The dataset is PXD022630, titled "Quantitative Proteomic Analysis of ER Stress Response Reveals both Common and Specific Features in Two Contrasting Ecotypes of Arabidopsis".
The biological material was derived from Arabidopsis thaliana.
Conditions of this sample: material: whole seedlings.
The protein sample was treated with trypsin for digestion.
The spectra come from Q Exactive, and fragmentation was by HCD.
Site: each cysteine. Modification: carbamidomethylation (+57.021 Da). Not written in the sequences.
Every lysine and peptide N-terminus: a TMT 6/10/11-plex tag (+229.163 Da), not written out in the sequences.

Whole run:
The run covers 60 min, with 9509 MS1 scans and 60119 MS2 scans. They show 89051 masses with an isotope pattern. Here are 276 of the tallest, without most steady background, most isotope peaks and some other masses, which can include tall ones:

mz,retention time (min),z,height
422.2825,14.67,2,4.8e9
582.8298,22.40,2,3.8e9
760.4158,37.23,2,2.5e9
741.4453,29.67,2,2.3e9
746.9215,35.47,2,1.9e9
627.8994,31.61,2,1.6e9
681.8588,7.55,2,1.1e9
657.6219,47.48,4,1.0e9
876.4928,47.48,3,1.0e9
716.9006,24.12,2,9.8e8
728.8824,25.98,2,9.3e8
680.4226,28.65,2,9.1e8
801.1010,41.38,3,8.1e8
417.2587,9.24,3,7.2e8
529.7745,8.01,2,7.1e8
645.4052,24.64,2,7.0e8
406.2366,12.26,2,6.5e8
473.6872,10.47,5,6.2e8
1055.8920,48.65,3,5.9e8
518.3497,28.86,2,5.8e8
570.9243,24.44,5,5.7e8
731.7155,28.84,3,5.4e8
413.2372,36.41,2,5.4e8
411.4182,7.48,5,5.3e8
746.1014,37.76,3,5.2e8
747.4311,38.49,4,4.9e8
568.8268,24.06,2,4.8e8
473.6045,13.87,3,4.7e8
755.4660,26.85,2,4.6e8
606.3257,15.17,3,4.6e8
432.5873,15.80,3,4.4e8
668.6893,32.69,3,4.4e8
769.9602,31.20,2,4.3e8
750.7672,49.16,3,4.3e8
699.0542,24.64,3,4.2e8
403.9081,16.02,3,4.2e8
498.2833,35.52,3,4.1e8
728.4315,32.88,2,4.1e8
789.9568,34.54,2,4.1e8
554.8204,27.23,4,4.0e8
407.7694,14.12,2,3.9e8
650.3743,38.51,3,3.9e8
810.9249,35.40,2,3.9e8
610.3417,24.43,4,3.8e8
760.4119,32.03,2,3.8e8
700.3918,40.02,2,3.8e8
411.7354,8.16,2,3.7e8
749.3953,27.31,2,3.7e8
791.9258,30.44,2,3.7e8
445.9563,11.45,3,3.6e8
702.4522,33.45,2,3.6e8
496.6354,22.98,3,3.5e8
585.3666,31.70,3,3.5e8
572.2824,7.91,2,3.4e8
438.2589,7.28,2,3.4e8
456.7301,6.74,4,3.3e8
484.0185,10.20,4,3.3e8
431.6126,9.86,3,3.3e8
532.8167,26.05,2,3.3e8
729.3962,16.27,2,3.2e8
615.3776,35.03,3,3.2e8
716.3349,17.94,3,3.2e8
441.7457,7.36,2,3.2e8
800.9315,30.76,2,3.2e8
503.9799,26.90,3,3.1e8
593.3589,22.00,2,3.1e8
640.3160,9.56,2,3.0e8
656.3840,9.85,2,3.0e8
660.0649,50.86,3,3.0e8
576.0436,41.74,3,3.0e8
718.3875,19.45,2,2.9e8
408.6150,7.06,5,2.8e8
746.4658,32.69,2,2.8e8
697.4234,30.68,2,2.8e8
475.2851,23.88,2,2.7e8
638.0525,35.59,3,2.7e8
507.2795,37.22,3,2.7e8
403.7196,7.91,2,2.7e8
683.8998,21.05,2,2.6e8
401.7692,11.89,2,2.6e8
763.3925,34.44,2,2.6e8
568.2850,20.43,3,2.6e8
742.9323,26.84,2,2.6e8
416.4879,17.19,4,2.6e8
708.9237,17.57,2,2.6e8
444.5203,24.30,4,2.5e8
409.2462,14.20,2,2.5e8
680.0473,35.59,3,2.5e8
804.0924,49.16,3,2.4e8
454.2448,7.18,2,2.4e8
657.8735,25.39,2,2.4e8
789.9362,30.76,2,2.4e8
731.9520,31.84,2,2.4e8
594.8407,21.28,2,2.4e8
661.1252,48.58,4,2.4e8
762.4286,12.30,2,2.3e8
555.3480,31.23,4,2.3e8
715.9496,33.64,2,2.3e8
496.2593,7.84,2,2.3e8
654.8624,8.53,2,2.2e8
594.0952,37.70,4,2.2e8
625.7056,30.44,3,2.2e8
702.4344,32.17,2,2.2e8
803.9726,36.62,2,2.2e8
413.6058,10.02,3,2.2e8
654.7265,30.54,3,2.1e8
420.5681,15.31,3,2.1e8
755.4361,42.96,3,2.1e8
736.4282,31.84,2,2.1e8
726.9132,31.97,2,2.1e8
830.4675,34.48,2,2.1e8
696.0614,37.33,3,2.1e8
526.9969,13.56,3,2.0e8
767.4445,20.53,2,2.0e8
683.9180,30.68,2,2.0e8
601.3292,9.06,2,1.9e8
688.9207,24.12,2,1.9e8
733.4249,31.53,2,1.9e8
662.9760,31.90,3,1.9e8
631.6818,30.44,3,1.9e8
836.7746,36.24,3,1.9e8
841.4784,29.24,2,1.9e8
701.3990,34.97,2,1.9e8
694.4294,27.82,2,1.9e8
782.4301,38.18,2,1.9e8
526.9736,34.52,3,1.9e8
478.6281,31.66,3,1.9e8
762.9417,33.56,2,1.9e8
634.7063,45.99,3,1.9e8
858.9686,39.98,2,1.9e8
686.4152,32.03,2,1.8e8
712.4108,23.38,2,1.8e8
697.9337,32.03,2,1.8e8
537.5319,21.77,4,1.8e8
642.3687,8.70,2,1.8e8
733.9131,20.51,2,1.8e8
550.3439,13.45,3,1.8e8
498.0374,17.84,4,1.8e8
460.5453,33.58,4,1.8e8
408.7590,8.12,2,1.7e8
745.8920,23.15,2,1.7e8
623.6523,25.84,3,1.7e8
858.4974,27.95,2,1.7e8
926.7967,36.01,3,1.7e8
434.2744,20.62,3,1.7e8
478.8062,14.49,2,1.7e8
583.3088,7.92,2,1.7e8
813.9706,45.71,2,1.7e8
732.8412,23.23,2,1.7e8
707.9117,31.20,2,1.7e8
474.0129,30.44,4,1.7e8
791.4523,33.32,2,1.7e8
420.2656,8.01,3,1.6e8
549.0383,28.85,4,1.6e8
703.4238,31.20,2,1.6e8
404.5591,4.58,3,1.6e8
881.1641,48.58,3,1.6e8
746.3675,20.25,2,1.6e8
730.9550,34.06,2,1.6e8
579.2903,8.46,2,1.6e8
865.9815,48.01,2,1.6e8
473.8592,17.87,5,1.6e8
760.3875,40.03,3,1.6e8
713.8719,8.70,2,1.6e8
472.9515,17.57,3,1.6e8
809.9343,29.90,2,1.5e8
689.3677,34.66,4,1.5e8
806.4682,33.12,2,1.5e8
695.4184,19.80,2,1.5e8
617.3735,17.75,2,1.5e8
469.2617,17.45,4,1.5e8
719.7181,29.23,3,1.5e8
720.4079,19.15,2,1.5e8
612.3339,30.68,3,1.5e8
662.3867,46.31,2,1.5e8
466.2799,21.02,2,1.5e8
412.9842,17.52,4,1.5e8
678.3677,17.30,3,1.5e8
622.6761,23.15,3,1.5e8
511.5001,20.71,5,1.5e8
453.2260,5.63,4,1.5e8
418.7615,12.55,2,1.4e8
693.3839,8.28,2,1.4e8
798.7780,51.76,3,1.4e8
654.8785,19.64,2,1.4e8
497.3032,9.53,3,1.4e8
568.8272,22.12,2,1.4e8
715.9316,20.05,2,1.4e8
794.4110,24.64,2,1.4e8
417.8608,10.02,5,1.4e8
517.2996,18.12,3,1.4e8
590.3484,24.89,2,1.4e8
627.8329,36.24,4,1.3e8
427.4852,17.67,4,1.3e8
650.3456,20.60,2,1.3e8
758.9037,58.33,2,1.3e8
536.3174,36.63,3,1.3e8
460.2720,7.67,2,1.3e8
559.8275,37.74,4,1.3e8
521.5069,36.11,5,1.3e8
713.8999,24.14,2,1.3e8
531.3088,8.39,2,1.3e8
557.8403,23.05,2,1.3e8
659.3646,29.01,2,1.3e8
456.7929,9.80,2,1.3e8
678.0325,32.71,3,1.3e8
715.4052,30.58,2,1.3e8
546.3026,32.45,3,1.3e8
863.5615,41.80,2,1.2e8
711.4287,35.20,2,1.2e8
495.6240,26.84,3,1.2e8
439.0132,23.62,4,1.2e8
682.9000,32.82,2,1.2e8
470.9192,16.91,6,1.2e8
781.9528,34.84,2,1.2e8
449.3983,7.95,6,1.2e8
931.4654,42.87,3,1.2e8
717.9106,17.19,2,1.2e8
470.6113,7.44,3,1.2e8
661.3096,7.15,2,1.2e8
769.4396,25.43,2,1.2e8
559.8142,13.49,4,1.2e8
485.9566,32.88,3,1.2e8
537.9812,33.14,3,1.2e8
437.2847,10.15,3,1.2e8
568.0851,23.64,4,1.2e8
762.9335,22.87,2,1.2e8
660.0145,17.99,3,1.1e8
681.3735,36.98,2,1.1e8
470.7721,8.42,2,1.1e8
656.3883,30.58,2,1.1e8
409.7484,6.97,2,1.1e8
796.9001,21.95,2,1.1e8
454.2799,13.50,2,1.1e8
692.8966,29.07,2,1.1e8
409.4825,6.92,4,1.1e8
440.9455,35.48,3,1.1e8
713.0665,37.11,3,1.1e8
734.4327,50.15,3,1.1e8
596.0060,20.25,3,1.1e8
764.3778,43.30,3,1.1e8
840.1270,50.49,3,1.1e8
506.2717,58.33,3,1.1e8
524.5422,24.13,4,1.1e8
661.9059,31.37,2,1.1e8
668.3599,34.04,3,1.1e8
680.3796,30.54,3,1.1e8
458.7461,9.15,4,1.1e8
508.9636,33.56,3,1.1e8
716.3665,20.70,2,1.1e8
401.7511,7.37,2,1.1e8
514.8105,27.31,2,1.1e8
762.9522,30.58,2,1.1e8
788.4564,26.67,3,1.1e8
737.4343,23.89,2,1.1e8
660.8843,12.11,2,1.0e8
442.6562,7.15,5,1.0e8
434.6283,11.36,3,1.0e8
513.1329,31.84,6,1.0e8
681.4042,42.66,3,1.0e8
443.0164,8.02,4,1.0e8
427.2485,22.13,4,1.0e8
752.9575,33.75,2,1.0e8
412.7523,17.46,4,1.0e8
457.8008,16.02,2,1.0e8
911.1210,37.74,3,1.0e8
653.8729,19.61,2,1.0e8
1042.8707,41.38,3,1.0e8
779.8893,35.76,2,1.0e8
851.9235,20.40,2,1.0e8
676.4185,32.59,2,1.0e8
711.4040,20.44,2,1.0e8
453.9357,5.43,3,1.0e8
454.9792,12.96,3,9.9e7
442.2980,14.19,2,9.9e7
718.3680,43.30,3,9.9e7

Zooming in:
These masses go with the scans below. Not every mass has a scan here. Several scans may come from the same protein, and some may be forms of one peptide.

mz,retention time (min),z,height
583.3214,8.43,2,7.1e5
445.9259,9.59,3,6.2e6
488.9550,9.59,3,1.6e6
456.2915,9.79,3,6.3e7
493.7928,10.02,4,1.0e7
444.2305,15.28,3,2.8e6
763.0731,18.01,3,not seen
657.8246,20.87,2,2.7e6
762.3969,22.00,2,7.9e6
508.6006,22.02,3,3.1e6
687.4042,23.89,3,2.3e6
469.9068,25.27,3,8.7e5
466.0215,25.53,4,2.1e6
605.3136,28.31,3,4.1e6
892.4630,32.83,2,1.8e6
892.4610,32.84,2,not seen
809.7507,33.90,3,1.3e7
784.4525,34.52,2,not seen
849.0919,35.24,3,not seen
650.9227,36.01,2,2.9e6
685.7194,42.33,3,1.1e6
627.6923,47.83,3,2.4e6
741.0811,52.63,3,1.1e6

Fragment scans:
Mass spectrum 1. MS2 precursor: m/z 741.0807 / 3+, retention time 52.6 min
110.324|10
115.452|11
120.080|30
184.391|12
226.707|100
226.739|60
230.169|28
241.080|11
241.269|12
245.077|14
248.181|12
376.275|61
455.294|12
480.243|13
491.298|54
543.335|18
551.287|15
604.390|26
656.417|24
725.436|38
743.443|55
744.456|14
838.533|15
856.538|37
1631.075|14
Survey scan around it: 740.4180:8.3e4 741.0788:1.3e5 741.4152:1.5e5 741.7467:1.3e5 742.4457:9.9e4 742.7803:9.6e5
Best candidate: EALLSLLQEDEFIDK (confidence 99%)
Source protein: mRNA-decapping enzyme-like protein (At1g08370, Q9SJF3)
Fragment matches: 120.08: immonium F, 230.17: cleaved tag, 245.08: internal ED, 376.28: y(1), 491.30: y(2), 543.34: b(3), 604.39: y(3), 656.42: b(4), 725.44: b(5)-H2O, 743.44: b(5), 744.46: b(5) isotope, 838.53: b(6)-H2O, 856.54: b(6)

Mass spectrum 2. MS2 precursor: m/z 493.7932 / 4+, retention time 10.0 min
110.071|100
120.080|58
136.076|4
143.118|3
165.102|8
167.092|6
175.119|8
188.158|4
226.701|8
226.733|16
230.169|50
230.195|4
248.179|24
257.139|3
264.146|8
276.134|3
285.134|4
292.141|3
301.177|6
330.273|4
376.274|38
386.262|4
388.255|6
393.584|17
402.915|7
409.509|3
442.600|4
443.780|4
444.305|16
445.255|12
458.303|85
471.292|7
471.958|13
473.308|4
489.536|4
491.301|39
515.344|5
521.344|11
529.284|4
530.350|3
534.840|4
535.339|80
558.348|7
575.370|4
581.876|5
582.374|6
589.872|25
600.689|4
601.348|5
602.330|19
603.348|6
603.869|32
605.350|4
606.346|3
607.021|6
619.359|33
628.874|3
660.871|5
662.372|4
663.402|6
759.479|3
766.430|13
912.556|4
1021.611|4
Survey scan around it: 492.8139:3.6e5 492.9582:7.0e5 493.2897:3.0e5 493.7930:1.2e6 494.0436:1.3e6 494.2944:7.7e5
Best candidate: GGTIKPGHFQDK (confidence 99%)
Source protein: Dihydroxy-acid dehydratase, chloroplastic (DHAD, Q9LIR4)
Fragment matches: 110.07: immonium H, 120.08: immonium F, 230.17: cleaved tag, 257.14: internal HF-CO, 276.13: internal FQ, 285.13: internal HF, 292.14: internal PGH, 301.18: y(3)-H2O 2+, 376.27: y(1), 402.92: b(8) 3+, 445.26: b(3), 458.30: b(5) 2+, 489.54: precursor-NH3 4+, 491.30: y(2), 529.28: y(7) 2+, 530.35: a(4), 535.34: b(7) 2+, 558.35: b(4), 601.35: y(3)-H2O, 602.33: y(3)-NH3, 603.87: b(8) 2+, 619.36: y(3), 766.43: y(4)

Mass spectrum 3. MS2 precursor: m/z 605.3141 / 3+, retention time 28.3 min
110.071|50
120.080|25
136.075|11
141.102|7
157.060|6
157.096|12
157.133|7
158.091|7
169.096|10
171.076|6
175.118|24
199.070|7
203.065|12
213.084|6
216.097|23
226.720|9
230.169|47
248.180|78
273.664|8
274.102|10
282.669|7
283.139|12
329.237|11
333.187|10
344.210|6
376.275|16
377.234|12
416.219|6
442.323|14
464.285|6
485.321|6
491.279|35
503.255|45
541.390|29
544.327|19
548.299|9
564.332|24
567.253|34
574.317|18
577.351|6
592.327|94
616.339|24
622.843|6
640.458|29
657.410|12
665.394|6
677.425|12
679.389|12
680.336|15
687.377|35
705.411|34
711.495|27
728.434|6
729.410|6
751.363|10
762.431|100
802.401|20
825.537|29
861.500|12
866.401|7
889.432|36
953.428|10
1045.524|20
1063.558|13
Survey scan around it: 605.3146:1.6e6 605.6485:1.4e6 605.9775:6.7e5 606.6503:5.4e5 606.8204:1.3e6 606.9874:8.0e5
Best candidate: FNTIGVSDAISM(ox)GTR (confidence 99%)
Source protein: Dihydroxy-acid dehydratase, chloroplastic (DHAD, Q9LIR4)
Fragment matches: 120.08: immonium F, 157.10: internal GV, 158.09: y(1)-NH3, 175.12: y(1), 203.07: internal SD, 216.10: internal NT, 230.17: cleaved tag, 274.10: internal SDA, 333.19: y(3), 377.23: b(1), 416.22: y(4)-CH4SO, 491.28: b(2), 503.26: y(5)-CH4SO, 564.33: a(3), 567.25: y(5), 574.32: b(3)-H2O, 592.33: b(3), 616.34: y(6)-CH4SO, 677.43: a(4), 680.34: y(6), 687.38: y(7)-CH4SO, 705.41: b(4), 762.43: b(5), 802.40: y(8)-CH4SO, 861.50: b(6), 866.40: y(8), 889.43: y(9)-CH4SO, 953.43: y(9), 1045.52: y(11)-CH4SO, 1063.56: b(8)

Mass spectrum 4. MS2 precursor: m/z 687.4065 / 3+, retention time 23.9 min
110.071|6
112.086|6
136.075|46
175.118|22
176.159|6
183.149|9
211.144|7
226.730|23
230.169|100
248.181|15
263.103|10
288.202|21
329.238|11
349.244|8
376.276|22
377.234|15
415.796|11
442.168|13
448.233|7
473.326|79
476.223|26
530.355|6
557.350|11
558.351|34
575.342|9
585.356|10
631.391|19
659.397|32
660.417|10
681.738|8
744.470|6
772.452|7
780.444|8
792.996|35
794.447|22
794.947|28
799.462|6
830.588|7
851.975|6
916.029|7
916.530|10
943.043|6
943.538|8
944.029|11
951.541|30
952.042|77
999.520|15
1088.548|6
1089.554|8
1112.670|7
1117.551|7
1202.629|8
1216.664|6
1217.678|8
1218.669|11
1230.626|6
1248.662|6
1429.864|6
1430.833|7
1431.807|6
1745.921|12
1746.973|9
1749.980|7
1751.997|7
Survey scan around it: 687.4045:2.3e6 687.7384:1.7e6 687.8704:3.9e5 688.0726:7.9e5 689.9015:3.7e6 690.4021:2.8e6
Best candidate: no confident match

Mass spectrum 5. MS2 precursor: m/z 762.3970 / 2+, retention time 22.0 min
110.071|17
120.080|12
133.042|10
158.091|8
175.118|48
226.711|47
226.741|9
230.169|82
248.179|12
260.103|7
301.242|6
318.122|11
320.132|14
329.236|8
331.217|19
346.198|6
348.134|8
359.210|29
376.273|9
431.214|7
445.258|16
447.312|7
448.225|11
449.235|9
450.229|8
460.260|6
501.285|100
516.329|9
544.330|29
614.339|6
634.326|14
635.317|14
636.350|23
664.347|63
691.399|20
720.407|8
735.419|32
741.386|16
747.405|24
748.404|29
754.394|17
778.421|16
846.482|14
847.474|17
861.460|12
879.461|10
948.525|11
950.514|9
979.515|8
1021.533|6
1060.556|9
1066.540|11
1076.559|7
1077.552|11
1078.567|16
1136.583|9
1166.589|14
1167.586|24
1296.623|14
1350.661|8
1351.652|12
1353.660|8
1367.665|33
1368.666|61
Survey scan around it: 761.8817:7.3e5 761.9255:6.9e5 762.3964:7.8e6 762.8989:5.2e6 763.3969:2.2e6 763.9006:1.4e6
Best candidate: ETSSLVTELCR (confidence 99%)
Source protein: Probable bifunctional methylthioribulose-1-phosphate dehydratase/enolase-phosphatase E1 (At5g53850, Q9FN41)
Fragment matches: 133.04: immonium C(cam), 158.09: y(1)-NH3, 175.12: y(1), 230.17: cleaved tag, 318.12: y(2)-NH3, 331.22: a(1), 359.21: b(1), 431.21: y(3)-NH3, 448.23: y(3), 460.26: b(2), 634.33: b(4), 747.41: b(5), 846.48: b(6), 1076.56: b(8)

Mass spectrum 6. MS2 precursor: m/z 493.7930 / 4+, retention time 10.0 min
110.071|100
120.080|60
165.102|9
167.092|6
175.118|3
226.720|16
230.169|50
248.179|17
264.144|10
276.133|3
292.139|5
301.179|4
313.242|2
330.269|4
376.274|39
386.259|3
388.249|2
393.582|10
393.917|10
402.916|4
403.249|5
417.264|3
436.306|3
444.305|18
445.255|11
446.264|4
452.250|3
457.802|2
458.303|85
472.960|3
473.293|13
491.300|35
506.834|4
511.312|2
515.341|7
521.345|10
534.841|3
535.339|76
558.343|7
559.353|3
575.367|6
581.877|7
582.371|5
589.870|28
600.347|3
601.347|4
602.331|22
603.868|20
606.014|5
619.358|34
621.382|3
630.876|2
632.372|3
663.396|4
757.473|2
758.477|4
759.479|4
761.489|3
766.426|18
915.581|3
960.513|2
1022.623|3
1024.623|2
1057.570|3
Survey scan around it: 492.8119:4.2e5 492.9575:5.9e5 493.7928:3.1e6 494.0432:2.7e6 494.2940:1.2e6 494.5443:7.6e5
Same precursor as scan 2 and at about the same time. Shared peaks include that scan's b(5) 2+, b(7) 2+, b(8) 2+, b(8) 3+, y(1), y(2), y(3) and y(4).
Best candidate: GGTIKPGHFQDK (confidence 99%)
Source protein: Dihydroxy-acid dehydratase, chloroplastic (DHAD, Q9LIR4)
Fragment matches: 110.07: immonium H, 120.08: immonium F, 230.17: cleaved tag, 276.13: internal FQ, 292.14: internal PGH, 301.18: y(3)-H2O 2+, 376.27: y(1), 402.92: b(8) 3+, 403.25: b(8) 3+ isotope, 417.26: a(3), 445.26: b(3), 446.26: b(3) isotope, 452.25: y(5) 2+, 458.30: b(5) 2+, 473.29: y(2)-H2O, 491.30: y(2), 506.83: b(6) 2+, 535.34: b(7) 2+, 558.34: b(4), 559.35: b(4) isotope, 601.35: y(3)-H2O, 602.33: y(3)-NH3, 603.87: b(8) 2+, 619.36: y(3), 766.43: y(4), 960.51: y(6)

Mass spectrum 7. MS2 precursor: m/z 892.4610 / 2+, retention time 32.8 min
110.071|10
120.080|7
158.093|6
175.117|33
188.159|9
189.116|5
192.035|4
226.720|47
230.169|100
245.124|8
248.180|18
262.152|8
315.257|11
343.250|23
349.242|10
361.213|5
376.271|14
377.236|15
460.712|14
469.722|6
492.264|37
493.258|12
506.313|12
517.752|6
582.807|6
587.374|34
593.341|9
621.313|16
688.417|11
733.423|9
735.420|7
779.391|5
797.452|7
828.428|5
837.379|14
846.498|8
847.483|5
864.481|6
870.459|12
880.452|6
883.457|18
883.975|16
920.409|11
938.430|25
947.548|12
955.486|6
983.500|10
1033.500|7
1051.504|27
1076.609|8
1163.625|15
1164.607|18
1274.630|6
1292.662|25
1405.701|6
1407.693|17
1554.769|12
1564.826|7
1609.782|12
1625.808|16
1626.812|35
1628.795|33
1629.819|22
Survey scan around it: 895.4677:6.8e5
Best candidate: FDESETLLSTAVSR (confidence 99%)
Source protein: Pentatricopeptide repeat-containing protein At2g17033 (At2g17033, Q8GWA9)
Fragment matches: 120.08: immonium F, 158.09: y(1)-NH3, 175.12: y(1), 230.17: cleaved tag, 245.12: y(2)-NH3, 262.15: y(2), 349.24: a(1), 361.21: y(3), 377.24: b(1), 492.26: b(2), 621.31: b(3), 733.42: y(7), 837.38: b(5), 846.50: y(8), 883.46: precursor-H2O 2+, 883.98: precursor-NH3 2+, 920.41: b(6)-H2O, 938.43: b(6), 947.55: y(9), 1033.50: b(7)-H2O, 1051.50: b(7), 1076.61: y(10), 1163.63: y(11), 1164.61: b(8), 1274.63: y(12)-H2O, 1292.66: y(12), 1405.70: b(11)-H2O, 1407.69: y(13), 1609.78: b(13)
Another precursor seems to contribute: LYSFGGELTPNK/2 at m/z 892.50, with 376.27: y(1), 506.31: b(2), 587.37: y(3), 593.34: b(3), 688.42: y(4), 983.50: b(7)

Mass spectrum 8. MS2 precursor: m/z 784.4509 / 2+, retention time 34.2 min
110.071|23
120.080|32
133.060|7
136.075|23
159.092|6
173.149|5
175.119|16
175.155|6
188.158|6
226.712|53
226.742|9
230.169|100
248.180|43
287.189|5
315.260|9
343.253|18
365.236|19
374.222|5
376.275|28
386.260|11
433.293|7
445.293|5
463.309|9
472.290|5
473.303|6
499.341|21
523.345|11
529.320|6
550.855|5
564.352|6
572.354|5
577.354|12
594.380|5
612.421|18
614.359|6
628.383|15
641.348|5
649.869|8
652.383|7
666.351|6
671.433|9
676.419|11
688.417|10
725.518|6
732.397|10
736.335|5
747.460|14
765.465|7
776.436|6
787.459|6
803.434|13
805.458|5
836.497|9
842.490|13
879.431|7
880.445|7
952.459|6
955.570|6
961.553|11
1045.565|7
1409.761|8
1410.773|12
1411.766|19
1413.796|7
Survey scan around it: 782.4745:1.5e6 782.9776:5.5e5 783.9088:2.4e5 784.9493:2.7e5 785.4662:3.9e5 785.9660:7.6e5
Best candidate: SGVMQALEFK (confidence 90%)
Source protein: Jacalin-related lectin 9 (JAL9, F4IB95)
Fragment matches: 120.08: immonium F, 230.17: cleaved tag, 374.22: b(2), 376.28: y(1), 445.29: a(3), 473.30: b(3), 523.35: y(2), 652.38: y(3), 732.40: b(5), 747.46: y(4)-H2O, 765.47: y(4), 803.43: b(6), 836.50: y(5), 1045.57: b(8)
Another precursor seems to contribute: LSFVAVDYEQEM(ox)ETSK/3 at m/z 784.07, with 463.31: y(2), 564.35: y(3), 577.35: b(3), 676.42: b(4), 961.55: b(7)

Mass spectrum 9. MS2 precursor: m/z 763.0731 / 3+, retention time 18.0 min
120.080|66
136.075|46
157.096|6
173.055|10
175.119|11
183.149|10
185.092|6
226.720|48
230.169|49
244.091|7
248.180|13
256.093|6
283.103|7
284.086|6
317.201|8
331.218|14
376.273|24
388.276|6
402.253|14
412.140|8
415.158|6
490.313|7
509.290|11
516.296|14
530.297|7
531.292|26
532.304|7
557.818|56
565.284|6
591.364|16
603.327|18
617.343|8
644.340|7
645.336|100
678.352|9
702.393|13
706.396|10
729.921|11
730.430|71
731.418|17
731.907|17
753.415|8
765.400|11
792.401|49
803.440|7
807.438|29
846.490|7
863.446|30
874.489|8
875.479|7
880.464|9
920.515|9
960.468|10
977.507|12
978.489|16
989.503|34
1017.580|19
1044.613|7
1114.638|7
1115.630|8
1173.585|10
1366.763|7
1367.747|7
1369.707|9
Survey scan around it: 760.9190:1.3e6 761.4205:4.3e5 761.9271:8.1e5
Best candidate: SAQSVTADPSPPITDTNK (confidence 99%)
Source protein: Dihydroxy-acid dehydratase, chloroplastic (DHAD, Q9LIR4)
Fragment matches: 230.17: cleaved tag, 317.20: b(1), 376.27: y(1), 490.31: y(2), 509.29: y(7) 2+, 516.30: b(3), 557.82: y(8) 2+, 591.36: y(3), 603.33: b(4), 702.39: b(5), 706.40: y(4), 803.44: b(6), 807.44: y(5), 846.49: a(7), 874.49: b(7), 875.48: b(7) isotope, 920.52: y(6), 977.51: y(17)-NH3 2+, 989.50: b(8), 1017.58: y(7), 1114.64: y(8), 1115.63: y(8) isotope, 1173.59: b(10)

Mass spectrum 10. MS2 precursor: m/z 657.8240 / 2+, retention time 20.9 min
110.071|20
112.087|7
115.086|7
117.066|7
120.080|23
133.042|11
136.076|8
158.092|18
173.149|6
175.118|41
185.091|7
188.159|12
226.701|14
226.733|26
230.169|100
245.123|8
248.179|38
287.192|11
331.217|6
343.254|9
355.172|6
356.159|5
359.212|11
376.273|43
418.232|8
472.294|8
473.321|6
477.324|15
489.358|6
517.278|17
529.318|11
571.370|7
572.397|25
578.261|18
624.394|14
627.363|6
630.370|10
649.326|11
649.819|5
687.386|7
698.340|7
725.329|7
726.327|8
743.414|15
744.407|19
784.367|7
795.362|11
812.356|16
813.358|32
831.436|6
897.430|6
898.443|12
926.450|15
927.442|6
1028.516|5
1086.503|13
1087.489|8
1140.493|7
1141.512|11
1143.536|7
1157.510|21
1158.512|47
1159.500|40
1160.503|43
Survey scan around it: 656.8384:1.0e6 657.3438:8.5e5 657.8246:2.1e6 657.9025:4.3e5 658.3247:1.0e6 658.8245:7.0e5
Best candidate: GMCFSLQSR (confidence 99%)
Source protein: Dihydroxy-acid dehydratase, chloroplastic (DHAD, Q9LIR4)
Fragment matches: 112.09: immonium R-NH3, 120.08: immonium F, 133.04: immonium C(cam), 158.09: y(1)-NH3, 175.12: y(1), 230.17: cleaved tag, 245.12: y(2)-NH3, 287.19: b(1), 418.23: b(2), 578.26: b(3), 649.33: precursor-NH3 2+, 649.82: precursor-NH3 2+ isotope, 725.33: b(4), 784.37: a(5), 812.36: b(5), 897.43: y(7)
Another precursor seems to contribute: TADLGGSSTTTEFTK/3 at m/z 658.68, with 376.27: y(1), 477.32: y(2), 517.28: b(3), 624.39: y(3), 630.37: b(4), 687.39: b(5), 744.41: b(6), 831.44: b(7)

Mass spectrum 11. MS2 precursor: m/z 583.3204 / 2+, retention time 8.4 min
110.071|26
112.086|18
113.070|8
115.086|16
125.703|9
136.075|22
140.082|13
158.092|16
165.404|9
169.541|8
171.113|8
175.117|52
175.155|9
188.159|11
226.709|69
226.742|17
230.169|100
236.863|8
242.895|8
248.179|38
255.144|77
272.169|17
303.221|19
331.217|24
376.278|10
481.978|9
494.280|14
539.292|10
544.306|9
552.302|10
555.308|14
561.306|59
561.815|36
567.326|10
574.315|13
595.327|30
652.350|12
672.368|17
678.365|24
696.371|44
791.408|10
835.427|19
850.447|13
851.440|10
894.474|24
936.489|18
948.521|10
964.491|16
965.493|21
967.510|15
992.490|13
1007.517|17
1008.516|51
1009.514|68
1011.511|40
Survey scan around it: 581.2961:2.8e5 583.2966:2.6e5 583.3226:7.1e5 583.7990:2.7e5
Best candidate: TYTTPTPR (confidence 99%)
Source protein: Periodic tryptophan protein 2 (PWP2, Q8VYZ5)
Fragment matches: 112.09: immonium R-NH3, 136.08: immonium Y, 158.09: y(1)-NH3, 175.12: y(1), 230.17: cleaved tag, 255.14: y(2)-NH3, 272.17: y(2), 303.22: a(1), 331.22: b(1), 494.28: b(2), 567.33: a(3), 574.32: precursor-H2O 2+, 595.33: b(3), 672.37: y(6), 678.37: b(4)-H2O, 696.37: b(4), 835.43: y(7), 894.47: b(6)

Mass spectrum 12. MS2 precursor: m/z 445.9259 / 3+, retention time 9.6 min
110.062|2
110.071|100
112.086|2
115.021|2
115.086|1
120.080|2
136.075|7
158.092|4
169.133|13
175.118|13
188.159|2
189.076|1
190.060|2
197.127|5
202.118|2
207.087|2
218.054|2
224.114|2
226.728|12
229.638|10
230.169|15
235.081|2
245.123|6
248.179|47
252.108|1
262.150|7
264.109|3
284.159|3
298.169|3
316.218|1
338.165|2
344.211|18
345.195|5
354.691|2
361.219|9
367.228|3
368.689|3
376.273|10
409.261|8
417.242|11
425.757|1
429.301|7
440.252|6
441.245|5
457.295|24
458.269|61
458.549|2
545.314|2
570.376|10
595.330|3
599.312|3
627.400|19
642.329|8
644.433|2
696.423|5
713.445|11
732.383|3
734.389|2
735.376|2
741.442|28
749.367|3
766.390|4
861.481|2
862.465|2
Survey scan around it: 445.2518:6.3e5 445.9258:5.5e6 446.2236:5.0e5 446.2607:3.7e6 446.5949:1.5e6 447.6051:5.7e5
Best candidate: NLLGNHPVSR (confidence 99%)
Source protein: RING-type domain-containing protein (AN1_LOCUS7867, A0A654EU98)
Fragment matches: 110.07: immonium H, 112.09: immonium R-NH3, 158.09: y(1)-NH3, 169.13: internal PV-CO, 175.12: y(1), 197.13: internal PV, 224.11: internal NH-CO, 229.64: y(4) 2+, 230.17: cleaved tag, 245.12: y(2)-NH3, 252.11: internal NH, 262.15: y(2), 284.16: internal PVS, 298.17: y(5) 2+, 316.22: a(1), 344.21: b(1), 361.22: y(3), 429.30: a(2), 441.25: y(4)-NH3, 457.30: b(2), 458.27: y(4), 570.38: b(3), 595.33: y(5), 627.40: b(4), 713.45: a(5), 741.44: b(5), 749.37: y(7)-NH3, 766.39: y(7), 861.48: b(6)-NH3

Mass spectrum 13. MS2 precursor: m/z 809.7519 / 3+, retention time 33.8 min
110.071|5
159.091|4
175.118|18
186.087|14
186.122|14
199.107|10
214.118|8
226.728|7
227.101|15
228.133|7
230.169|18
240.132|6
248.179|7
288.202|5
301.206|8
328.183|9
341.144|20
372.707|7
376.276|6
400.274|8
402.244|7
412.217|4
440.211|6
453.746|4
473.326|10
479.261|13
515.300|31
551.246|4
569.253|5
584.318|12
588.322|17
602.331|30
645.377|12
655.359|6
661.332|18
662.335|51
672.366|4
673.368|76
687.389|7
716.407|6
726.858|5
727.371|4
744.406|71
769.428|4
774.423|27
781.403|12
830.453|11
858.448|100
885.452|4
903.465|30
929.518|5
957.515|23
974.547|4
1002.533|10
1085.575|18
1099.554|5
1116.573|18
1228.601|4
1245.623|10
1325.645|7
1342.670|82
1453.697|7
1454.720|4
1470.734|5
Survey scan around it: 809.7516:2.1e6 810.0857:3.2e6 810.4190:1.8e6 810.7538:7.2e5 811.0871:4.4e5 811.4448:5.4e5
Best candidate: AVDSAANVQPENVESVWNLR (confidence 99%)
Source protein: Sulfite oxidase (SOX, Q9S850)
Fragment matches: 159.09: immonium W, 175.12: y(1), 186.09: internal AN, 186.12: internal NV-CO, 199.11: internal PE-CO, 214.12: internal NV, 227.10: internal PE, 228.13: internal VQ, 230.17: cleaved tag, 288.20: y(2), 301.21: b(1), 341.14: internal PEN, 400.27: b(2), 402.24: y(3), 440.21: internal PENV, 515.30: b(3), 569.25: internal PENVE, 584.32: b(4)-H2O, 588.32: y(4), 602.33: b(4), 645.38: a(5), 655.36: b(5)-H2O, 673.37: b(5), 687.39: y(5), 716.41: a(6), 726.86: y(12)-H2O 2+, 727.37: y(12)-H2O 2+ isotope, 744.41: b(6), 774.42: y(6), 830.45: a(7), 858.45: b(7), 885.45: y(7)-H2O, 903.47: y(7), 929.52: a(8), 957.52: b(8), 1002.53: y(8), 1085.58: b(9), 1099.55: y(9)-NH3, 1116.57: y(9), 1245.62: y(10), 1325.65: y(11)-NH3, 1342.67: y(11), 1453.70: y(12)-NH3, 1454.72: y(12)-NH3 isotope, 1470.73: y(12)

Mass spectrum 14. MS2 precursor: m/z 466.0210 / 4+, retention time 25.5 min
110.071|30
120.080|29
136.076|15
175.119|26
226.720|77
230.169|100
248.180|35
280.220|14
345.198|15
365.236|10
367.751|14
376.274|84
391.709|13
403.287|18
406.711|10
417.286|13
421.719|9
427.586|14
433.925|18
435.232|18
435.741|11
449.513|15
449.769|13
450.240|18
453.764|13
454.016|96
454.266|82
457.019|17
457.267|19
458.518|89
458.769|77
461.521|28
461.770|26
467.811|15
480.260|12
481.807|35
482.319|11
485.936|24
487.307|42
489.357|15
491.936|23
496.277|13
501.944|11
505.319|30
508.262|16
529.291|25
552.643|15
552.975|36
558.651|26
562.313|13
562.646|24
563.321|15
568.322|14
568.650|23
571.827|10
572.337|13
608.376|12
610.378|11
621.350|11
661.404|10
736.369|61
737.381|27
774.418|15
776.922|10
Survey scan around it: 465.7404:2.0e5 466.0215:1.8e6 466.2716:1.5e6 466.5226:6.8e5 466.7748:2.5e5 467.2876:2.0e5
Best candidate: no confident match

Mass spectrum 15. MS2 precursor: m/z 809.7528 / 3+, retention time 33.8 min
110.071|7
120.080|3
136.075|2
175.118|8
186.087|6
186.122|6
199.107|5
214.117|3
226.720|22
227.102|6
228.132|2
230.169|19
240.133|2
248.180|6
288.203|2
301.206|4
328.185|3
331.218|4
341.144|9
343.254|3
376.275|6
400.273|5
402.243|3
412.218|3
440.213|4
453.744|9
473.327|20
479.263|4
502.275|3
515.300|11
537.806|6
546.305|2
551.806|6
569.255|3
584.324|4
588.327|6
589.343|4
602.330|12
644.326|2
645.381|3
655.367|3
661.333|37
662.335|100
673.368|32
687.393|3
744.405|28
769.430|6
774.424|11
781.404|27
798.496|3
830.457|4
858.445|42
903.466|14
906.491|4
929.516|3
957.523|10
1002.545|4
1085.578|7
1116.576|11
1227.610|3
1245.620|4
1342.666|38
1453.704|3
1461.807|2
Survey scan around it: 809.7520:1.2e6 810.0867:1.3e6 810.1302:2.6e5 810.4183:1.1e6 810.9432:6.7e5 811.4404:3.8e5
The same precursor as scan 13 and at about the same time. Recurring here: that scan's y(4), y(5), y(6), y(7), y(8), y(9), y(10) and y(11).
Best candidate: AVDSAANVQPENVESVWNLR (confidence 99%)
Source protein: Sulfite oxidase (SOX, Q9S850)
Fragment matches: 175.12: y(1), 186.09: internal AN, 186.12: internal NV-CO, 199.11: internal PE-CO, 214.12: internal NV, 227.10: internal PE, 228.13: internal VQ, 230.17: cleaved tag, 288.20: y(2), 301.21: b(1), 341.14: internal PEN, 400.27: b(2), 402.24: y(3), 440.21: internal PENV, 515.30: b(3), 569.26: internal PENVE, 584.32: b(4)-H2O, 588.33: y(4), 602.33: b(4), 645.38: a(5), 655.37: b(5)-H2O, 673.37: b(5), 687.39: y(5), 744.41: b(6), 774.42: y(6), 830.46: a(7), 858.45: b(7), 903.47: y(7), 929.52: a(8), 957.52: b(8), 1002.55: y(8), 1085.58: b(9), 1116.58: y(9), 1227.61: y(10)-H2O, 1245.62: y(10), 1342.67: y(11), 1453.70: y(12)-NH3

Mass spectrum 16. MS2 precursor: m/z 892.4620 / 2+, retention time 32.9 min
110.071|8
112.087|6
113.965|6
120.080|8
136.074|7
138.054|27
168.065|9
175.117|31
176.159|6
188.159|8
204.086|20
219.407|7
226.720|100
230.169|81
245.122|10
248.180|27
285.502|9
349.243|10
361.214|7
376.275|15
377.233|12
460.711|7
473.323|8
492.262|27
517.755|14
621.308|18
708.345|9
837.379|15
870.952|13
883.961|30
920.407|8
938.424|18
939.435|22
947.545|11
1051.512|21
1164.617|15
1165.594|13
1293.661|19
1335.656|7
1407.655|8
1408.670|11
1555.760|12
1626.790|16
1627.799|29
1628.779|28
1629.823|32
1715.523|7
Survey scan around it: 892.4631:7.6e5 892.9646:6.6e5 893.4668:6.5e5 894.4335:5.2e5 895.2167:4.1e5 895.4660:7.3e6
The same precursor as scan 7 and at about the same time. Recurring here: scan 7's b(3), b(5), b(6), b(7), b(8), y(1), y(3) and y(9).
Best candidate: FDESETLLSTAVSR (confidence 99%)
Source protein: Pentatricopeptide repeat-containing protein At2g17033 (At2g17033, Q8GWA9)
Fragment matches: 112.09: immonium R-NH3, 120.08: immonium F, 175.12: y(1), 230.17: cleaved tag, 245.12: y(2)-NH3, 349.24: a(1), 361.21: y(3), 377.23: b(1), 492.26: b(2), 621.31: b(3), 708.35: b(4), 837.38: b(5), 883.96: precursor-NH3 2+, 920.41: b(6)-H2O, 938.42: b(6), 947.55: y(9), 1051.51: b(7), 1164.62: b(8), 1407.66: y(13), 1408.67: y(13) isotope

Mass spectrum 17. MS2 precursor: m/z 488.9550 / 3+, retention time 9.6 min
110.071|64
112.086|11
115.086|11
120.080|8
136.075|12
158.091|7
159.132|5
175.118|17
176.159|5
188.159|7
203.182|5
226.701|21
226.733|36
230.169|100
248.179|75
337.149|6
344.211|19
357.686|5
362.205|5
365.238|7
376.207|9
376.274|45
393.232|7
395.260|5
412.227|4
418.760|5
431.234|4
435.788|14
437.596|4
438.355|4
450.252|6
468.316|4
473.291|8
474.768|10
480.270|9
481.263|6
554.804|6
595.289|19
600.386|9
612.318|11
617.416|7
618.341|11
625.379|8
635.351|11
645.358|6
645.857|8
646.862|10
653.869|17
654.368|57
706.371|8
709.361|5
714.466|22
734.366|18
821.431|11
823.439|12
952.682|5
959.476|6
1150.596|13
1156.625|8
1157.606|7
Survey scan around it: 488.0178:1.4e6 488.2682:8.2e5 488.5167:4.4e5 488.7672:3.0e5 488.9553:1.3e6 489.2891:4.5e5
Best candidate: YSDRPQLK (confidence 95%)
Source protein: Methyltransferase type 11 domain-containing protein (Q9LUT4)
Fragment matches: 112.09: immonium R-NH3, 136.08: immonium Y, 230.17: cleaved tag, 365.24: a(1), 376.27: y(1), 393.23: b(1), 435.79: y(5) 2+, 595.29: b(3), 600.39: y(3)-NH3, 617.42: y(3), 714.47: y(4), 734.37: b(4)-NH3, 959.48: b(6)-NH3

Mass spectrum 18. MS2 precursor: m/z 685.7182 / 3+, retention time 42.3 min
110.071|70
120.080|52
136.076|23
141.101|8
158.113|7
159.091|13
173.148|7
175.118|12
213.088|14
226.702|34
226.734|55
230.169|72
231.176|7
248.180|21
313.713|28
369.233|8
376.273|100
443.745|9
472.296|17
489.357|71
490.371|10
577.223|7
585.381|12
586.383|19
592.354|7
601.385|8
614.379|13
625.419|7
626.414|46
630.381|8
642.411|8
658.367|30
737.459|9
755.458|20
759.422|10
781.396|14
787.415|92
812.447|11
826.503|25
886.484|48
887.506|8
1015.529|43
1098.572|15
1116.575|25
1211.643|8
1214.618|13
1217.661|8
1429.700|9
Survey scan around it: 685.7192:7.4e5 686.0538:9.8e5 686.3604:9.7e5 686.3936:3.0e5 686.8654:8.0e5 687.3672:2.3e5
Best candidate: ELWEVETLAEHIK (confidence 99%)
Source protein: E3 ubiquitin-protein ligase UPL3 (UPL3, Q6WWW4)
Fragment matches: 110.07: immonium H, 159.09: immonium W, 230.17: cleaved tag, 231.18: cleaved tag isotope, 313.71: y(3) 2+, 369.23: y(4)-H2O 2+, 376.27: y(1), 472.30: b(2), 489.36: y(2), 626.41: y(3), 630.38: a(3), 658.37: b(3), 755.46: y(4), 759.42: a(4), 787.42: b(4), 826.50: y(5), 886.48: b(5), 1015.53: b(6), 1098.57: b(7)-H2O, 1116.58: b(7), 1211.64: b(8)-H2O

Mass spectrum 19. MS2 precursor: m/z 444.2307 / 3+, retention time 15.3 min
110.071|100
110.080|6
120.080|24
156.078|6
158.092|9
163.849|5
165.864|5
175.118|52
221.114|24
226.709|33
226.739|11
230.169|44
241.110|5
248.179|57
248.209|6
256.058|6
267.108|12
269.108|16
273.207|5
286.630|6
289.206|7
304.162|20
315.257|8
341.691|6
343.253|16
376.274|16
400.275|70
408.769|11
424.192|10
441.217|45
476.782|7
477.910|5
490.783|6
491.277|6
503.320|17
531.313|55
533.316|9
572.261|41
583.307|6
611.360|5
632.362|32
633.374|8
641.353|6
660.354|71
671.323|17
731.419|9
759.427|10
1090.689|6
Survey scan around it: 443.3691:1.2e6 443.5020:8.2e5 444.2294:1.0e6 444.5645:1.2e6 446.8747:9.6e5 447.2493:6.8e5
Best candidate: LGMEVMHER (confidence 99%)
Source protein: Photosystem II protein D1 (psbA, P83755)
Fragment matches: 110.07: immonium H, 158.09: y(1)-NH3, 175.12: y(1), 221.11: y(3) 2+, 230.17: cleaved tag, 241.11: internal MH-CO, 267.11: internal HE, 269.11: internal MH, 286.63: y(4) 2+, 304.16: y(2), 315.26: a(1), 343.25: b(1), 400.28: b(2), 424.19: y(3)-NH3, 441.22: y(3), 503.32: a(3), 531.31: b(3), 572.26: y(4), 632.36: a(4), 633.37: a(4) isotope, 660.35: b(4), 671.32: y(5), 731.42: a(5), 759.43: b(5)

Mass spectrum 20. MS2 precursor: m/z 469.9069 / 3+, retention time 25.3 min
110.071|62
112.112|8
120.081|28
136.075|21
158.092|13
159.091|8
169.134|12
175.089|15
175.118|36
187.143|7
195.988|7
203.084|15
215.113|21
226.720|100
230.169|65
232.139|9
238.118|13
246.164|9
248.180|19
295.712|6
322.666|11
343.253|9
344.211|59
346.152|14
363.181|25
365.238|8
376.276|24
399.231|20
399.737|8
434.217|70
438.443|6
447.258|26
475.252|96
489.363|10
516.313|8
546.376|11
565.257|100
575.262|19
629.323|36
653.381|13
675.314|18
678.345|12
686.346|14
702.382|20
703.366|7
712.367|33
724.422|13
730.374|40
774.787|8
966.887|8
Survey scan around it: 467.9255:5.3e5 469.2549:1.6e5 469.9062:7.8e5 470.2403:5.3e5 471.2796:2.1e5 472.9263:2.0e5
Best candidate: NMPGTIMAMGR (confidence 99%)
Source protein: Dihydroxy-acid dehydratase, chloroplastic (DHAD, Q9LIR4)
Fragment matches: 158.09: y(1)-NH3, 175.09: internal MA-CO, 175.12: y(1), 203.08: internal MA, 215.11: y(2)-NH3, 230.17: cleaved tag, 232.14: y(2), 344.21: b(1), 346.15: y(3)-NH3, 363.18: y(3), 434.22: y(4), 447.26: a(2), 475.25: b(2), 565.26: y(5), 629.32: b(4), 678.35: y(6), 702.38: a(5), 712.37: b(5)-H2O, 730.37: b(5)

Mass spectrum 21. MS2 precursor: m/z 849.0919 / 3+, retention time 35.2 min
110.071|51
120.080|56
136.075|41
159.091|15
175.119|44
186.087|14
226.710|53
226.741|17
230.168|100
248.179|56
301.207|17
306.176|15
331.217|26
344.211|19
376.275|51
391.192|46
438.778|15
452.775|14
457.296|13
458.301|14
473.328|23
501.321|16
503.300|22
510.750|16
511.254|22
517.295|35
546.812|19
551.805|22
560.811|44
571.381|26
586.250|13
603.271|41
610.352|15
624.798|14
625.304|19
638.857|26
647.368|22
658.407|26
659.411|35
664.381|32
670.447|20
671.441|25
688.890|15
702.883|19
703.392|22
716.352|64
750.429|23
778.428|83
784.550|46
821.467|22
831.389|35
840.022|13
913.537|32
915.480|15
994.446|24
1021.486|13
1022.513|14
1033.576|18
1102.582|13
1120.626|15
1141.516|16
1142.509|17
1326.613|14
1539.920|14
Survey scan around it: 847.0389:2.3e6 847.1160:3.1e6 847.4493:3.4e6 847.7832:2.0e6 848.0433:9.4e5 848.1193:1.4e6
Best candidate: RLEYLESVGQFYDLPDSER (confidence 99%)
Source protein: hypothetical protein (At2g30710, A0A178VNP5)
Fragment matches: 120.08: immonium F, 136.08: immonium Y, 175.12: y(1), 230.17: cleaved tag, 391.19: y(3), 452.78: b(5) 2+, 517.30: b(6) 2+, 551.81: b(7)-H2O 2+, 560.81: b(7) 2+, 586.25: y(5)-NH3, 603.27: y(5), 610.35: b(8) 2+, 638.86: b(9) 2+, 702.88: b(10) 2+, 703.39: b(10) 2+ isotope, 716.35: y(6), 831.39: y(7), 915.48: b(13) 2+, 994.45: y(8), 1033.58: b(6), 1120.63: b(7), 1141.52: y(9), 1142.51: y(9) isotope, 1326.61: y(11)

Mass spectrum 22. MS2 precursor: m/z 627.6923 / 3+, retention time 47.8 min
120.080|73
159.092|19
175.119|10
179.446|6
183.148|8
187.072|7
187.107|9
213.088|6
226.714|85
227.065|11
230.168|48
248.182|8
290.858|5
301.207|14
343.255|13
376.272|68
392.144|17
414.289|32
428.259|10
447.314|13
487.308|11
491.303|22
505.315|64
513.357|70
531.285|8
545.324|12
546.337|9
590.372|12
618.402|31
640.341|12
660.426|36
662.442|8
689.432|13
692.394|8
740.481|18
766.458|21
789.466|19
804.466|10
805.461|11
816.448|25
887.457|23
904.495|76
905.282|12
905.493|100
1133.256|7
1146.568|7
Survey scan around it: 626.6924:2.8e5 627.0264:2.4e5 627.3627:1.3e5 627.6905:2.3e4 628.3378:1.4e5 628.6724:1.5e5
Best candidate: AIVFEDVADALEK selected as M+3 (confidence 99%)
Source protein: Probable bifunctional methylthioribulose-1-phosphate dehydratase/enolase-phosphatase E1 (At5g53850, Q9FN41)
Fragment matches: 120.08: immonium F, 187.07: internal AD, 230.17: cleaved tag, 301.21: b(1), 376.27: y(1), 392.14: internal FED, 414.29: b(2), 487.31: y(2)-H2O, 505.32: y(2), 513.36: b(3), 618.40: y(3), 660.43: b(4), 689.43: y(4), 789.47: b(5), 804.47: y(5), 805.46: y(5) isotope, 904.50: b(6), 905.49: b(6) isotope

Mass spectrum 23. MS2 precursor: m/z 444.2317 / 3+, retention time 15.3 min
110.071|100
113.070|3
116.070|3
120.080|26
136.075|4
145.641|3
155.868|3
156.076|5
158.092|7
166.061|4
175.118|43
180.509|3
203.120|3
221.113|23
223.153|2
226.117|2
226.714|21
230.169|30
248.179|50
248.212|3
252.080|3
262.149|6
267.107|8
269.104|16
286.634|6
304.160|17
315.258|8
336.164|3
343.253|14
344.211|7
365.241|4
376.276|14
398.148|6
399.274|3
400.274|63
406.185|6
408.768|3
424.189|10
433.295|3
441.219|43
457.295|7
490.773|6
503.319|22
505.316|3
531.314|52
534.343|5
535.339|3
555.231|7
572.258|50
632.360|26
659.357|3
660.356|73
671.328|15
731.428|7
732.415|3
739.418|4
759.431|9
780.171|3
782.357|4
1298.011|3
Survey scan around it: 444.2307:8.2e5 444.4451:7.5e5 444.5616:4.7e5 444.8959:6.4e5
The same precursor as scan 19 and at about the same time. Recurring here: that scan's b(5), y(1), y(2), y(3), y(3) 2+, y(4), y(4) 2+ and y(5).
Best candidate: LGMEVMHER (confidence 99%)
Source protein: Photosystem II protein D1 (psbA, P83755)
Fragment matches: 110.07: immonium H, 158.09: y(1)-NH3, 175.12: y(1), 221.11: y(3) 2+, 230.17: cleaved tag, 267.11: internal HE, 269.10: internal MH, 286.63: y(4) 2+, 304.16: y(2), 315.26: a(1), 336.16: y(5) 2+, 343.25: b(1), 398.15: internal MHE, 400.27: b(2), 424.19: y(3)-NH3, 441.22: y(3), 503.32: a(3), 531.31: b(3), 555.23: y(4)-NH3, 572.26: y(4), 632.36: a(4), 660.36: b(4), 671.33: y(5), 731.43: a(5), 759.43: b(5), 782.36: y(6)-H2O

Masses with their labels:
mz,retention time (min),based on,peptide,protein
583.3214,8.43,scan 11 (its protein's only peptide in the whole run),TYTTPTPR,PWP2 (rests on one peptide)
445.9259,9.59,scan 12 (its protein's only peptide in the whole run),NLLGNHPVSR,RING-type domain-containing protein (A0A654EU98) (rests on one peptide)
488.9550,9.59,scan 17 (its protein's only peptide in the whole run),YSDRPQLK,Methyltransferase type 11 domain-containing protein (Q9LUT4) (rests on one peptide)
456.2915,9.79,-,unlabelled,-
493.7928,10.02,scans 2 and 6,GGTIKPGHFQDK,DHAD
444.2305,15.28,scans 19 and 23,LGMEVMHER,psbA
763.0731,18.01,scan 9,SAQSVTADPSPPITDTNK,DHAD
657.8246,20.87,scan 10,GMCFSLQSR,DHAD
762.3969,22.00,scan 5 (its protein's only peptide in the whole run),ETSSLVTELCR,At5g53850 (rests on one peptide)
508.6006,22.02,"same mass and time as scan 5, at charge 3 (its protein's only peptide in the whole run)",ETSSLVTELCR,At5g53850 (rests on one peptide)
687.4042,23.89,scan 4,unlabelled,-
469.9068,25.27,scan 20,NMPGTIMAMGR,DHAD
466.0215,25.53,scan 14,unlabelled,-
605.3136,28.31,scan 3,FNTIGVSDAISM(ox)GTR,DHAD
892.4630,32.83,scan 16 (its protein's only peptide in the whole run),FDESETLLSTAVSR,At2g17033 (rests on one peptide)
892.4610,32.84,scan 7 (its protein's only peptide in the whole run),FDESETLLSTAVSR,At2g17033 (rests on one peptide)
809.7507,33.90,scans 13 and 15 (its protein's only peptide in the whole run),AVDSAANVQPENVESVWNLR,SOX (rests on one peptide)
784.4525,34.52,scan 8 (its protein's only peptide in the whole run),SGVMQALEFK,JAL9 (rests on one peptide)
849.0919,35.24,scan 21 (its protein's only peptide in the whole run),RLEYLESVGQFYDLPDSER,hypothetical protein (A0A178VNP5) (rests on one peptide)
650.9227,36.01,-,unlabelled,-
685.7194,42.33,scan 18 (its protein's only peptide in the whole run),ELWEVETLAEHIK,UPL3 (rests on one peptide)
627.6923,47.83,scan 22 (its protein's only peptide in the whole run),AIVFEDVADALEK selected as M+3,At5g53850 (rests on one peptide)
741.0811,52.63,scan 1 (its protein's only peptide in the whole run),EALLSLLQEDEFIDK,At1g08370 (rests on one peptide)

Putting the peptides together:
- Scans 2, 3, 6, 9, 10 and 20: 5 peptides of Dihydroxy-acid dehydratase, chloroplastic (DHAD, Q9LIR4). These scans cover residues 35-52, 125-148, 176-186 and 196-207 of its 608 residues.
- Scans 5 and 22: 2 peptides of Probable bifunctional methylthioribulose-1-phosphate dehydratase/enolase-phosphatase E1 (At5g53850, Q9FN41). These scans cover residues 23-33 and 382-394 of its 507 residues.